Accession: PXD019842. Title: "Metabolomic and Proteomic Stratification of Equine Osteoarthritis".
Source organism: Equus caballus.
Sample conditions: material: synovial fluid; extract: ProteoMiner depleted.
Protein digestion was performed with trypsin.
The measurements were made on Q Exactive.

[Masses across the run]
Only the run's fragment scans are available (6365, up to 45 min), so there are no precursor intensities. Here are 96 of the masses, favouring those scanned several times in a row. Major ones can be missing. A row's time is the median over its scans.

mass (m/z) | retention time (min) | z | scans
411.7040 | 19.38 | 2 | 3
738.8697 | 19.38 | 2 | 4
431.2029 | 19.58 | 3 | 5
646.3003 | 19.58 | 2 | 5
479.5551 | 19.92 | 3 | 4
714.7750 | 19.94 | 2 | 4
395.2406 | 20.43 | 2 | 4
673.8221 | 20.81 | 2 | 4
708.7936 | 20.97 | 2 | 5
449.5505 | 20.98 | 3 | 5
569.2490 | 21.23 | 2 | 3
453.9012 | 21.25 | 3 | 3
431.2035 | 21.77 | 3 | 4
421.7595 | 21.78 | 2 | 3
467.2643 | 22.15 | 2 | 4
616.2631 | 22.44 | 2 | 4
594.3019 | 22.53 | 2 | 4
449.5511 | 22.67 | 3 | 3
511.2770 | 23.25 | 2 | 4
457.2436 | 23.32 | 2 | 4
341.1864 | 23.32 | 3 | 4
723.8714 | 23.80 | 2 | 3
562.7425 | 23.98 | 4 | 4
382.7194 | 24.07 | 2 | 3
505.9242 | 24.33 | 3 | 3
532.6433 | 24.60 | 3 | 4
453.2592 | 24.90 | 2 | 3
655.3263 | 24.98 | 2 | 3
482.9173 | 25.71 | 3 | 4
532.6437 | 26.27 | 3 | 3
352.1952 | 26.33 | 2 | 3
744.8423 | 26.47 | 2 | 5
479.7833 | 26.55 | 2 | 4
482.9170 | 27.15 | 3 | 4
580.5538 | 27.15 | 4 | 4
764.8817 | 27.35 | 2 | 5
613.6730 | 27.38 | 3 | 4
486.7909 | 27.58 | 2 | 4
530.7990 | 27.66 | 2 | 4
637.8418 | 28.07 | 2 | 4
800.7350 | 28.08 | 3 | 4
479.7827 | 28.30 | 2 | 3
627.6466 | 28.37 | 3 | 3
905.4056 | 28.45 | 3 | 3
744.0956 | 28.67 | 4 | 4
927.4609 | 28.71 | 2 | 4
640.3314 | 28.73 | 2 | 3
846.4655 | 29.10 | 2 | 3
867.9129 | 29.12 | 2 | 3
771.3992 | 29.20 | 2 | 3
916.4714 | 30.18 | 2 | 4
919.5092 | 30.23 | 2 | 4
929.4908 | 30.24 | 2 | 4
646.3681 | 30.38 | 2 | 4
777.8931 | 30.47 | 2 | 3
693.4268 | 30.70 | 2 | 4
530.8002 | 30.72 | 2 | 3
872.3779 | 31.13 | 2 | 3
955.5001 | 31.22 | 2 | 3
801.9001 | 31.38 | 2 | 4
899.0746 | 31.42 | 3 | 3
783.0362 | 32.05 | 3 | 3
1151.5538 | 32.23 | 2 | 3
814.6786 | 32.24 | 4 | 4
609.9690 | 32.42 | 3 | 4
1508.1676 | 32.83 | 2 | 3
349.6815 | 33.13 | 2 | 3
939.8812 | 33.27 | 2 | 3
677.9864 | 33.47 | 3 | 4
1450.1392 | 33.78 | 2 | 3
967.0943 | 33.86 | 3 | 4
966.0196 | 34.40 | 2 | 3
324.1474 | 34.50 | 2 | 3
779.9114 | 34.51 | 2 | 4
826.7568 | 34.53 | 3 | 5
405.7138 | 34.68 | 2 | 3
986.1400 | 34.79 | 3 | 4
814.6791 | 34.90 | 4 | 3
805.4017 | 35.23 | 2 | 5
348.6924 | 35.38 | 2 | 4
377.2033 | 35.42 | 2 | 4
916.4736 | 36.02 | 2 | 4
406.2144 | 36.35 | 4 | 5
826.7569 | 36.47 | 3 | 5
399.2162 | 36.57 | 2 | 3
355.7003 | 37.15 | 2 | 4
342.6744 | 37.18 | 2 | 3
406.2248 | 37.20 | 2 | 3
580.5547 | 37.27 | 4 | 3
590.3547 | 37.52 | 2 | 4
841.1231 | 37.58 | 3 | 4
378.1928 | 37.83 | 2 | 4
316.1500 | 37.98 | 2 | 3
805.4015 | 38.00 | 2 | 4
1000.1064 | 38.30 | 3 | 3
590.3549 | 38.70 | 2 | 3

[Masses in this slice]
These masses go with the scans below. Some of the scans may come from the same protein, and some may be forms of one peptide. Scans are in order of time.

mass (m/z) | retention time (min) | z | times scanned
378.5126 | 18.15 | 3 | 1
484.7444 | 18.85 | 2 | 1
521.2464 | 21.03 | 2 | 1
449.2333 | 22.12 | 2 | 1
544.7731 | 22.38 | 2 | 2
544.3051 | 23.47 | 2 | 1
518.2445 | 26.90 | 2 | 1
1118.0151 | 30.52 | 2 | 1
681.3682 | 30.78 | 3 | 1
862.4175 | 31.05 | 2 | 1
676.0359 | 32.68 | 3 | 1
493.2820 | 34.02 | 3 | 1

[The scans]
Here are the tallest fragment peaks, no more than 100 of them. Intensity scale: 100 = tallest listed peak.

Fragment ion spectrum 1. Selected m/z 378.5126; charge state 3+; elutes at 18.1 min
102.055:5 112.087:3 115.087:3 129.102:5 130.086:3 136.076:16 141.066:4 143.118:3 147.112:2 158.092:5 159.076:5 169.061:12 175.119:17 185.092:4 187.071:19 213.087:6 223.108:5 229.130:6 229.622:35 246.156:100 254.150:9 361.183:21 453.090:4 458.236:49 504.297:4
Sequence: M[Oxidation]ARDWPDAR
Reliability: 0.90
Alternative assignments: MARDW[Oxidation]PDAR [0.05]
Peaks accounted for, taking the likeliest candidate: [(175.119, "y1"), (246.156, "y2"), (361.183, "y3"), (458.236, "y4"), (229.622, "y4²⁺"), (158.092, "y1-NH3"), (229.130, "y2-NH3"), (159.076, "int DA-CO"), (185.092, "int PD-CO"), (187.071, "int DA"), (213.087, "int PD"), (112.087, "imm R-NH3")]

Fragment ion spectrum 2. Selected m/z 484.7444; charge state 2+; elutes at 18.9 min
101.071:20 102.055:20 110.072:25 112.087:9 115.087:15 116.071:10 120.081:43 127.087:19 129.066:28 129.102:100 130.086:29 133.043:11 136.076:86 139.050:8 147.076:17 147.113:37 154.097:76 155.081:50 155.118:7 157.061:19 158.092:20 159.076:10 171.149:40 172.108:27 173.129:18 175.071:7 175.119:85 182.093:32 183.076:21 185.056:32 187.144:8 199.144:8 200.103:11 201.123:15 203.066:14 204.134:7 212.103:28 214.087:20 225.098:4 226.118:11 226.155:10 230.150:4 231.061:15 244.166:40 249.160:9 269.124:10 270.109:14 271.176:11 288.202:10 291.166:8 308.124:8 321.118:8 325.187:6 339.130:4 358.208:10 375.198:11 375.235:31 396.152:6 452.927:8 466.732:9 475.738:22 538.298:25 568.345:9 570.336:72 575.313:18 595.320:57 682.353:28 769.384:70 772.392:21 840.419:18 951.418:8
Sequence: QASSGYSLR
Reliability: 0.99
Alternative assignments: n/a
Peaks accounted for: [(175.119, "y1"), (288.202, "y2"), (375.235, "y3"), (538.298, "y4"), (595.320, "y5"), (682.353, "y6"), (769.384, "y7"), (840.419, "y8"), (200.103, "b2"), (158.092, "y1-NH3"), (271.176, "y2-NH3"), (358.208, "y3-NH3"), (182.093, "b2-H2O"), (183.076, "b2-NH3"), (269.124, "b3-H2O"), (270.109, "b3-NH3"), (101.071, "a1"), (172.108, "a2"), (475.738, "p-H2O²⁺"), (308.124, "int SGY"), (112.087, "imm R-NH3"), (136.076, "imm Y")]

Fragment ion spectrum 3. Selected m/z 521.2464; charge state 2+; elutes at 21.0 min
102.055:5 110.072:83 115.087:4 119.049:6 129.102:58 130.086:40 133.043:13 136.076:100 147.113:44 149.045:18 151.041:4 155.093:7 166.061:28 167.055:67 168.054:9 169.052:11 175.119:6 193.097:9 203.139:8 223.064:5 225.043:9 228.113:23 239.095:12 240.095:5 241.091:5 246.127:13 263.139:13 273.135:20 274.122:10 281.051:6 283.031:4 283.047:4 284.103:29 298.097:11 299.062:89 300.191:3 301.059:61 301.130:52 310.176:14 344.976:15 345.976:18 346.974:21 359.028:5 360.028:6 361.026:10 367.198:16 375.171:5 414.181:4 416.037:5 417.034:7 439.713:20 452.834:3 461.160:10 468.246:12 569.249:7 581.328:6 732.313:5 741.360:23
Sequence: YHC[Carbamidomethyl]LTGYK
Reliability: 0.99
Alternative assignments: n/a
Peaks accounted for: [(147.113, "y1"), (310.176, "y2"), (367.198, "y3"), (468.246, "y4"), (581.328, "y5"), (741.360, "y6"), (439.713, "y7²⁺"), (301.130, "b2"), (461.160, "b3"), (732.313, "b6"), (129.102, "y1-H2O"), (130.086, "y1-NH3"), (273.135, "a2"), (246.127, "int C[Carbamidomethyl]L-CO"), (274.122, "int C[Carbamidomethyl]L"), (298.097, "int HC[Carbamidomethyl]"), (375.171, "int C[Carbamidomethyl]LT"), (110.072, "imm H"), (133.043, "imm C(cam)"), (136.076, "imm Y")]

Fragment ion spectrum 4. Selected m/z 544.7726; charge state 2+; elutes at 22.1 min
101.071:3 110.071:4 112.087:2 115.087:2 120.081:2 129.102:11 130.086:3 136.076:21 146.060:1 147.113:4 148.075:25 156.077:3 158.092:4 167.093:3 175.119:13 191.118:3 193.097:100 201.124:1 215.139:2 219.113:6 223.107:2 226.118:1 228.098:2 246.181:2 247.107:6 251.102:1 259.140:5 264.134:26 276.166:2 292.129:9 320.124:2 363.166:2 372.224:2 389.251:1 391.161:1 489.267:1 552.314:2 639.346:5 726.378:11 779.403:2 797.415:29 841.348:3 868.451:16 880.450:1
Sequence: YQASLSELR plus a sodium ion in place of a proton (+21.982 Da), site not determined
Reliability: 0.90
Alternative assignments: n/a
Peaks accounted for: [(175.119, "y1"), (639.346, "y5"), (726.378, "y6"), (797.415, "y7"), (292.129, "b2"), (363.166, "b3"), (158.092, "y1-NH3"), (779.403, "y7-H2O"), (264.134, "a2"), (101.071, "imm Q"), (112.087, "imm R-NH3"), (136.076, "imm Y")]

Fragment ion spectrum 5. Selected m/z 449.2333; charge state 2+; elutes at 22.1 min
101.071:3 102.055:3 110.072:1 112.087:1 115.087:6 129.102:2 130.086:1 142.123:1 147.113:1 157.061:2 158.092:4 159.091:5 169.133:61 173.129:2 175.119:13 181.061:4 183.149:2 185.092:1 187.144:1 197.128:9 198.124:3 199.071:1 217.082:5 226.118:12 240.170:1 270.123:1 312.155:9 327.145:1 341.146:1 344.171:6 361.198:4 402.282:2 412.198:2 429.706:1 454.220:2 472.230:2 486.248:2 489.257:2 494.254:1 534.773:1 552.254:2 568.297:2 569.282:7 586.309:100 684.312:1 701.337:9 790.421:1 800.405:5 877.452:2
Sequence: PVDPQWR
Reliability: 0.99
Alternative assignments: n/a
Peaks accounted for: [(175.119, "y1"), (361.198, "y2"), (489.257, "y3"), (586.309, "y4"), (701.337, "y5"), (800.405, "y6"), (197.128, "b2"), (312.155, "b3"), (158.092, "y1-NH3"), (344.171, "y2-NH3"), (472.230, "y3-NH3"), (568.297, "y4-H2O"), (569.282, "y4-NH3"), (684.312, "y5-NH3"), (169.133, "a2"), (198.124, "int PQ-CO"), (226.118, "int PQ"), (341.146, "int DPQ"), (412.198, "int PQW"), (101.071, "imm Q"), (112.087, "imm R-NH3"), (159.091, "imm W")]

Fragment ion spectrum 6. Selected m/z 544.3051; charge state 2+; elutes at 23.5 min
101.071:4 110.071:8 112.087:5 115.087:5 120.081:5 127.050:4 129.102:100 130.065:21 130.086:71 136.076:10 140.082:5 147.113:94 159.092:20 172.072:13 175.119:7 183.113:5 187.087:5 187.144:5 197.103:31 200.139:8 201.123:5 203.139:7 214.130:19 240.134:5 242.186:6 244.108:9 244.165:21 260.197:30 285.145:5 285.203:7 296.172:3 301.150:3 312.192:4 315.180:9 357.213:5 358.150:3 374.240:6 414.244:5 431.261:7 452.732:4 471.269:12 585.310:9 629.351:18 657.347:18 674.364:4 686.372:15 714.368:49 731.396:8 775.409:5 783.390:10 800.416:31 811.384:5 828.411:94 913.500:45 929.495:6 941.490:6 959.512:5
Sequence: GRVTGWGNLK
Reliability: 0.99
Alternative assignments: n/a
Peaks accounted for: [(147.113, "y1"), (260.197, "y2"), (374.240, "y3"), (431.261, "y4"), (674.364, "y6"), (775.409, "y7"), (214.130, "b2"), (414.244, "b4"), (471.269, "b5"), (657.347, "b6"), (714.368, "b7"), (828.411, "b8"), (941.490, "b9"), (129.102, "y1-H2O"), (130.086, "y1-NH3"), (242.186, "y2-H2O"), (357.213, "y3-NH3"), (197.103, "b2-NH3"), (296.172, "b3-NH3"), (811.384, "b8-NH3"), (285.203, "a3"), (629.351, "a6"), (686.372, "a7"), (800.416, "a8"), (913.500, "a9"), (172.072, "int GN"), (183.113, "int VT-H2O"), (201.123, "int VT"), (244.108, "int GW"), (358.150, "int WGN"), (112.087, "imm R-NH3"), (159.092, "imm W")]

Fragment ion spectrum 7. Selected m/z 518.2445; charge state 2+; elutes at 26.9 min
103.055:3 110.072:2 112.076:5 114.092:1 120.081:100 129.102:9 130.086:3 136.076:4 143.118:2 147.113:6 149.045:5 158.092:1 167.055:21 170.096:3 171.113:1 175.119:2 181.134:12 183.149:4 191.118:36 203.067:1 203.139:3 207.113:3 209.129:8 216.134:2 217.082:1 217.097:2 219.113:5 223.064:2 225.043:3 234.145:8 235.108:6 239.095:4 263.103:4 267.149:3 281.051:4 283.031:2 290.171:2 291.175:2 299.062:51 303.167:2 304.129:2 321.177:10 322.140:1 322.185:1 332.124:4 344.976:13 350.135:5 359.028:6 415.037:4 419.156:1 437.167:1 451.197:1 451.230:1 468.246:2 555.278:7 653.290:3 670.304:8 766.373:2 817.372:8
Sequence: AFFDSFSSK
Reliability: 0.99
Alternative assignments: n/a
Peaks accounted for: [(147.113, "y1"), (234.145, "y2"), (321.177, "y3"), (468.246, "y4"), (555.278, "y5"), (670.304, "y6"), (817.372, "y7"), (219.113, "b2"), (129.102, "y1-H2O"), (130.086, "y1-NH3"), (216.134, "y2-H2O"), (303.167, "y3-H2O"), (191.118, "a2"), (203.067, "int DS"), (207.113, "int SF-CO"), (217.097, "int SF-H2O"), (235.108, "int SF"), (263.103, "int FD"), (304.129, "int SFS-H2O"), (322.140, "int SFS"), (332.124, "int FDS-H2O"), (350.135, "int FDS"), (437.167, "int DSFS"), (120.081, "imm F")]

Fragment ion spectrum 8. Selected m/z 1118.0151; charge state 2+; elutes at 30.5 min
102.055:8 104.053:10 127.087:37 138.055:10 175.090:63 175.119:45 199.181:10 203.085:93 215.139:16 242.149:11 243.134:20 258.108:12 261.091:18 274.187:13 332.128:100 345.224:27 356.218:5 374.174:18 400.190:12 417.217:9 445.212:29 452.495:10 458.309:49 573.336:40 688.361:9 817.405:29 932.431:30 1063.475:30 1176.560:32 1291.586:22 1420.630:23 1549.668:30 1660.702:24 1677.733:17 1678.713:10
Sequence: AMELLQEEDLMDEDDIAVR
Reliability: 0.99
Alternative assignments: n/a
Peaks accounted for: [(175.119, "y1"), (274.187, "y2"), (345.224, "y3"), (458.309, "y4"), (573.336, "y5"), (688.361, "y6"), (817.405, "y7"), (932.431, "y8"), (1063.475, "y9"), (1176.560, "y10"), (1291.586, "y11"), (1420.630, "y12"), (1549.668, "y13"), (1677.733, "y14"), (203.085, "b2"), (332.128, "b3"), (445.212, "b4"), (1660.702, "y14-NH3"), (175.090, "a2"), (417.217, "a4"), (215.139, "int EL-CO"), (242.149, "int LQ"), (243.134, "int EL"), (258.108, "int QE"), (261.091, "int ME"), (356.218, "int ELL"), (374.174, "int MEL"), (102.055, "imm E"), (104.053, "imm M")]

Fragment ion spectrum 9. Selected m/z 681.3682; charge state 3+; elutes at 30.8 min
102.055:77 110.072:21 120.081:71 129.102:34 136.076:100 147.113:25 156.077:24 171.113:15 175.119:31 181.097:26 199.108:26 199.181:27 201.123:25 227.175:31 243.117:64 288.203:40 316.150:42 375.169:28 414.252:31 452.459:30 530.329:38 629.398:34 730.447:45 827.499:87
Sequence: ILLM[Oxidation]NLNEEEPTVLELR
Reliability: 0.90
Alternative assignments: n/a
Peaks accounted for: [(175.119, "y1"), (288.203, "y2"), (530.329, "y4"), (629.398, "y5"), (730.447, "y6"), (827.499, "y7"), (414.252, "y7²⁺"), (227.175, "b2"), (199.181, "a2"), (375.169, "int LM[Oxidation]N"), (102.055, "imm E")]

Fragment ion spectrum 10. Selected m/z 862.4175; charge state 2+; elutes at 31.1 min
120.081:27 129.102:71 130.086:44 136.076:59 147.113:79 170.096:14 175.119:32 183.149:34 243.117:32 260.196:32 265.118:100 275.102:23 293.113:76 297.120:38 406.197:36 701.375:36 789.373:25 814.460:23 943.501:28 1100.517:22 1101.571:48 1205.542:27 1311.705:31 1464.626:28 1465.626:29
Sequence: EYLIMGLDGATYDLK, carrying a sodium ion in place of a proton (+21.982 Da) at an undetermined site
Reliability: 0.40
Alternative assignments: none of these [0.60]
Peaks accounted for: [(147.113, "y1"), (260.196, "y2"), (789.373, "y7"), (1205.542, "y11"), (293.113, "b2"), (406.197, "b3"), (1464.626, "b13"), (129.102, "y1-H2O"), (130.086, "y1-NH3"), (275.102, "b2-H2O"), (265.118, "a2"), (136.076, "imm Y"), (1465.626, "b13 13C")]

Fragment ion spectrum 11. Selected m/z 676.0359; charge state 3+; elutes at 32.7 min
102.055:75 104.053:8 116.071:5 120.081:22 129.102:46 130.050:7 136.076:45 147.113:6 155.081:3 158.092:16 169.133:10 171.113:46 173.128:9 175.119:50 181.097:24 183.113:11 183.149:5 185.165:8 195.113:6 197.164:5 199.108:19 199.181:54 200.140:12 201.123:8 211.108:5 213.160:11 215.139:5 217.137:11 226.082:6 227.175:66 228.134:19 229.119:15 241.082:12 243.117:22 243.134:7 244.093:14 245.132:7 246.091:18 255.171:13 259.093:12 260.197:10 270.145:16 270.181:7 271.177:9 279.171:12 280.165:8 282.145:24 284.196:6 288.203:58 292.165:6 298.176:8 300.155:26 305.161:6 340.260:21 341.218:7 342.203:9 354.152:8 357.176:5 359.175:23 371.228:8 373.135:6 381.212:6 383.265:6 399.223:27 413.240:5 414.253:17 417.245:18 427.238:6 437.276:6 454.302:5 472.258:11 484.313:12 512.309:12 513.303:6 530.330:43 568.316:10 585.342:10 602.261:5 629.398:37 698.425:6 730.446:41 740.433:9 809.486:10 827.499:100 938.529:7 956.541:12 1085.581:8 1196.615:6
Compared with scan 9, this peptide measures about 16.00 Da lighter. Recurring here: scan 9's b2, y1, y2, y4, y5, y6, y7 and y7²⁺.
Sequence: ILLMNLNEEEPTVLELR
Reliability: 0.98
Alternative assignments: n/a
Peaks accounted for: [(175.119, "y1"), (288.203, "y2"), (417.245, "y3"), (530.330, "y4"), (629.398, "y5"), (730.446, "y6"), (827.499, "y7"), (414.253, "y7²⁺"), (956.541, "y8"), (1085.581, "y9"), (227.175, "b2"), (340.260, "b3"), (585.342, "b5"), (698.425, "b6"), (158.092, "y1-NH3"), (271.177, "y2-NH3"), (513.303, "y4-NH3"), (809.486, "y7-H2O"), (938.529, "y8-H2O"), (1196.615, "y10-H2O"), (568.316, "b5-NH3"), (199.181, "a2"), (171.113, "int PT-CO"), (173.128, "int TV-CO"), (181.097, "int PT-H2O"), (183.113, "int TV-H2O"), (185.165, "int VL-CO"), (199.108, "int PT"), (200.140, "int NL-CO"), (201.123, "int TV"), (213.160, "int VL"), (215.139, "int LE-CO"), (217.137, "int LM-CO"), (226.082, "int NE-H2O"), (228.134, "int NL"), (241.082, "int EE-H2O"), (243.134, "int LE"), (244.093, "int NE"), (245.132, "int LM"), (246.091, "int MN"), (259.093, "int EE"), (280.165, "int PTV-H2O"), (298.176, "int PTV"), (342.203, "int VLE"), (357.176, "int LNE"), (359.175, "int LMN"), (373.135, "int NEE"), (472.258, "int LLMN"), (102.055, "imm E"), (104.053, "imm M")]

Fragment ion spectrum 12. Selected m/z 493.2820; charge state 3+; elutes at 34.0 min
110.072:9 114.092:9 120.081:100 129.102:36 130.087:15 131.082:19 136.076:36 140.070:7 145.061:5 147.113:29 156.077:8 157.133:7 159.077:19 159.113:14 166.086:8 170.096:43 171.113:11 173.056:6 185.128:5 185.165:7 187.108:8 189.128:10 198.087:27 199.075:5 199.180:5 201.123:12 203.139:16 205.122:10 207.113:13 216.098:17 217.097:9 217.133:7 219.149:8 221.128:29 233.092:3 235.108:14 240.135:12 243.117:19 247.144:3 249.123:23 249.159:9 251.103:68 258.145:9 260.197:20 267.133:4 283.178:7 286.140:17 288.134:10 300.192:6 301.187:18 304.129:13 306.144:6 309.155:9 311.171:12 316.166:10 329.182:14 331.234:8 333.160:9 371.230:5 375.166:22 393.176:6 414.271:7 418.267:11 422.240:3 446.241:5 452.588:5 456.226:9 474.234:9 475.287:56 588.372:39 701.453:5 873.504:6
Sequence: ASFSVLGDILGSAIK
Reliability: 0.99
Alternative assignments: n/a
Peaks accounted for: [(147.113, "y1"), (260.197, "y2"), (331.234, "y3"), (418.267, "y4"), (475.287, "y5"), (588.372, "y6"), (701.453, "y7"), (873.504, "y9"), (159.077, "b2"), (306.144, "b3"), (393.176, "b4"), (129.102, "y1-H2O"), (130.087, "y1-NH3"), (201.123, "y4-NH3²⁺"), (288.134, "b3-H2O"), (375.166, "b4-H2O"), (474.234, "b5-H2O"), (131.082, "a2"), (198.087, "int GSA-H2O"), (216.098, "int GSA"), (240.135, "int LGS-H2O"), (258.145, "int LGS"), (286.140, "int LGD"), (300.192, "int SVL"), (329.182, "int LGSA"), (371.230, "int ILGS"), (120.081, "imm F")]

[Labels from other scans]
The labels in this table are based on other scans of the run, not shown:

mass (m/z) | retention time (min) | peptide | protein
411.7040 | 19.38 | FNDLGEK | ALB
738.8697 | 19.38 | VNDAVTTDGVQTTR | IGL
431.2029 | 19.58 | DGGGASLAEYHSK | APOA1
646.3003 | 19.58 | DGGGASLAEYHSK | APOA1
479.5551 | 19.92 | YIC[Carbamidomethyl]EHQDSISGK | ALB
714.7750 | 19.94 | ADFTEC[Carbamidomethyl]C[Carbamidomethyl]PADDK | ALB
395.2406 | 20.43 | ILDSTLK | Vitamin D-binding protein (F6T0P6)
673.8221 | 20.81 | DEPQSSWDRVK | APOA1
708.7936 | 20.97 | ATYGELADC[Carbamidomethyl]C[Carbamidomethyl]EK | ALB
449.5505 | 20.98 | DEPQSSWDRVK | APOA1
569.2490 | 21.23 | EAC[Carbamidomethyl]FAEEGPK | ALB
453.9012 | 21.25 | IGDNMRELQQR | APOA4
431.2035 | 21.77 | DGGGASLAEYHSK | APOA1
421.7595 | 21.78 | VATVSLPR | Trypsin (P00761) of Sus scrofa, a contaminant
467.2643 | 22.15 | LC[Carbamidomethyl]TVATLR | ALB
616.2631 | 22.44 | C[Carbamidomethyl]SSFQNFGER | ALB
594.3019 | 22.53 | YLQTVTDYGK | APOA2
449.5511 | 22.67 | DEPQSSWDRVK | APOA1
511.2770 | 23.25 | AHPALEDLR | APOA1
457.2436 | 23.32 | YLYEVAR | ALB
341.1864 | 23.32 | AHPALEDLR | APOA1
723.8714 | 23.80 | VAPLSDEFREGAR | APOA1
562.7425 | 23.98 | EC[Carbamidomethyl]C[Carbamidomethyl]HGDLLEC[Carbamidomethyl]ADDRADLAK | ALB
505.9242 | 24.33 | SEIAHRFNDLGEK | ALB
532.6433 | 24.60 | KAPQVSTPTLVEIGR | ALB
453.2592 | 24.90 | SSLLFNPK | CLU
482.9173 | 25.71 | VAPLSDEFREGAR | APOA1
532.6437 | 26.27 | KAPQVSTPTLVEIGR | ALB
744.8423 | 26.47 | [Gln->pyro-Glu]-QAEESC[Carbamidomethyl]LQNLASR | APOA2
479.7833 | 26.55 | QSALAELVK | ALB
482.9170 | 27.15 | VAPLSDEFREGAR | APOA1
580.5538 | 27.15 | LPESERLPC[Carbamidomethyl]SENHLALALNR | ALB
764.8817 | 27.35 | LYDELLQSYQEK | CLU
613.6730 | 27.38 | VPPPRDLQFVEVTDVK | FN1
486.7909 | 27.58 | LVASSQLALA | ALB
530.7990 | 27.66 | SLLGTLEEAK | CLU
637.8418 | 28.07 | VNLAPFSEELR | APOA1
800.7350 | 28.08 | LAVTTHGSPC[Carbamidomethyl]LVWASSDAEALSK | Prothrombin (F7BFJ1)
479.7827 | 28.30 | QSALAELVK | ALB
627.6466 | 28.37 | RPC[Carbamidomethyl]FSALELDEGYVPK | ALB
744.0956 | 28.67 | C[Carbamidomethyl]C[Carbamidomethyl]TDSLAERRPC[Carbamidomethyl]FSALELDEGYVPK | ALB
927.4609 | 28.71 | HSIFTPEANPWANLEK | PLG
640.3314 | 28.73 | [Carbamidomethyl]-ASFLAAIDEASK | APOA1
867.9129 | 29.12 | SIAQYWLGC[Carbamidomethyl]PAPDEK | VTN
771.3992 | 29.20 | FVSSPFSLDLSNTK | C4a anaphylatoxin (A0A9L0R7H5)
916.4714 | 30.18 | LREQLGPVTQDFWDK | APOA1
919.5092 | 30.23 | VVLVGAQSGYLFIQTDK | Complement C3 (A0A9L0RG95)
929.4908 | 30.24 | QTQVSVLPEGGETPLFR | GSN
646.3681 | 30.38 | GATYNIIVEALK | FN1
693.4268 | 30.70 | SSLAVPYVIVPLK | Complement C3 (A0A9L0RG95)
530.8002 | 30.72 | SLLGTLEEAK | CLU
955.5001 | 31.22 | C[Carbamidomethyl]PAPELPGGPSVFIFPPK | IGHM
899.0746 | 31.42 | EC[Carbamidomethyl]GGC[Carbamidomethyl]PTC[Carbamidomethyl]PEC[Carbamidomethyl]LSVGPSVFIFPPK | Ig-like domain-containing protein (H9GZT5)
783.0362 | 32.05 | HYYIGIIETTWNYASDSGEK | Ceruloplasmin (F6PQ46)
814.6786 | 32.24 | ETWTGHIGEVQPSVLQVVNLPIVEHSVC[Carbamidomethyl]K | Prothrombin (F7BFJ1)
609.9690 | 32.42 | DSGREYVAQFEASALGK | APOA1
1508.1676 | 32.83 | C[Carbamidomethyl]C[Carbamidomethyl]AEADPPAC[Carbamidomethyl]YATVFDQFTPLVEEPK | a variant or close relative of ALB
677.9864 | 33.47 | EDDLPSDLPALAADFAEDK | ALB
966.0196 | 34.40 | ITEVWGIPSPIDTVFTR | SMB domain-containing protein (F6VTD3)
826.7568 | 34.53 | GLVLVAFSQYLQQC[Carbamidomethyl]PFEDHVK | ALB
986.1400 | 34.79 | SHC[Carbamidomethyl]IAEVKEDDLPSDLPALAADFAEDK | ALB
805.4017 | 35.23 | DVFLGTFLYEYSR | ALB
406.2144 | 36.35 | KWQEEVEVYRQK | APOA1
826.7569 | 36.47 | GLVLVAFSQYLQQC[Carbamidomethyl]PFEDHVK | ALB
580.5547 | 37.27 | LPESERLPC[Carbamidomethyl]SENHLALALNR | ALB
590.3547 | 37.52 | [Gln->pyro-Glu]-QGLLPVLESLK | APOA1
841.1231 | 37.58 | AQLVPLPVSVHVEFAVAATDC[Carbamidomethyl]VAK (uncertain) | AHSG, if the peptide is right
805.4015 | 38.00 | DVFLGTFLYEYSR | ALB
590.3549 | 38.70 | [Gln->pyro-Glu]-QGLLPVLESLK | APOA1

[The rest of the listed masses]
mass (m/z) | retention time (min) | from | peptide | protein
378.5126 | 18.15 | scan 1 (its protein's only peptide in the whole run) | M[Oxidation]ARDWPDAR (site uncertain) | CKB (rests on one peptide)
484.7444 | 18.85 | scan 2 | QASSGYSLR | KLKB1
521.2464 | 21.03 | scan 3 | YHC[Carbamidomethyl]LTGYK | C4BPA
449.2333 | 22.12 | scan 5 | PVDPQWR | SERPIND1
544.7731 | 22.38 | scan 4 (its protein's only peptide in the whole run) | YQASLSELR with a sodium ion in place of a proton (+21.982 Da) (unlocalised) | SYNE2 (rests on one peptide)
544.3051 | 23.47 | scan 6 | GRVTGWGNLK | Prothrombin (F7BFJ1)
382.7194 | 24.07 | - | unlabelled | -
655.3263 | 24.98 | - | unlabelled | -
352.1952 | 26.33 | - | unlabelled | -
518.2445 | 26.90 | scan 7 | AFFDSFSSK | FGA
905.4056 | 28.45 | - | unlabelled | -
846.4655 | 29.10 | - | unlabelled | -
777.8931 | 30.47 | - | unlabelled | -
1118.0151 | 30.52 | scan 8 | AMELLQEEDLMDEDDIAVR | C4a anaphylatoxin (A0A9L0R7H5)
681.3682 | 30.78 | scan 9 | ILLM[Oxidation]NLNEEEPTVLELR | PON1
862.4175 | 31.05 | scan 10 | EYLIMGLDGATYDLK, carrying a sodium ion in place of a proton (+21.982 Da) at an undetermined site (only a guess) | C4a anaphylatoxin (A0A9L0R7H5), if the peptide is right
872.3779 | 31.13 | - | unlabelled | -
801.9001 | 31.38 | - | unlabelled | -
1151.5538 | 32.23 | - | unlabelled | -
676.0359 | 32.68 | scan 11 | ILLMNLNEEEPTVLELR | PON1
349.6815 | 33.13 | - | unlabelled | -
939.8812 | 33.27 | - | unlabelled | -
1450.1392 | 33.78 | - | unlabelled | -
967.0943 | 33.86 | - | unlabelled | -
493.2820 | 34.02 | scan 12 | ASFSVLGDILGSAIK | A2M
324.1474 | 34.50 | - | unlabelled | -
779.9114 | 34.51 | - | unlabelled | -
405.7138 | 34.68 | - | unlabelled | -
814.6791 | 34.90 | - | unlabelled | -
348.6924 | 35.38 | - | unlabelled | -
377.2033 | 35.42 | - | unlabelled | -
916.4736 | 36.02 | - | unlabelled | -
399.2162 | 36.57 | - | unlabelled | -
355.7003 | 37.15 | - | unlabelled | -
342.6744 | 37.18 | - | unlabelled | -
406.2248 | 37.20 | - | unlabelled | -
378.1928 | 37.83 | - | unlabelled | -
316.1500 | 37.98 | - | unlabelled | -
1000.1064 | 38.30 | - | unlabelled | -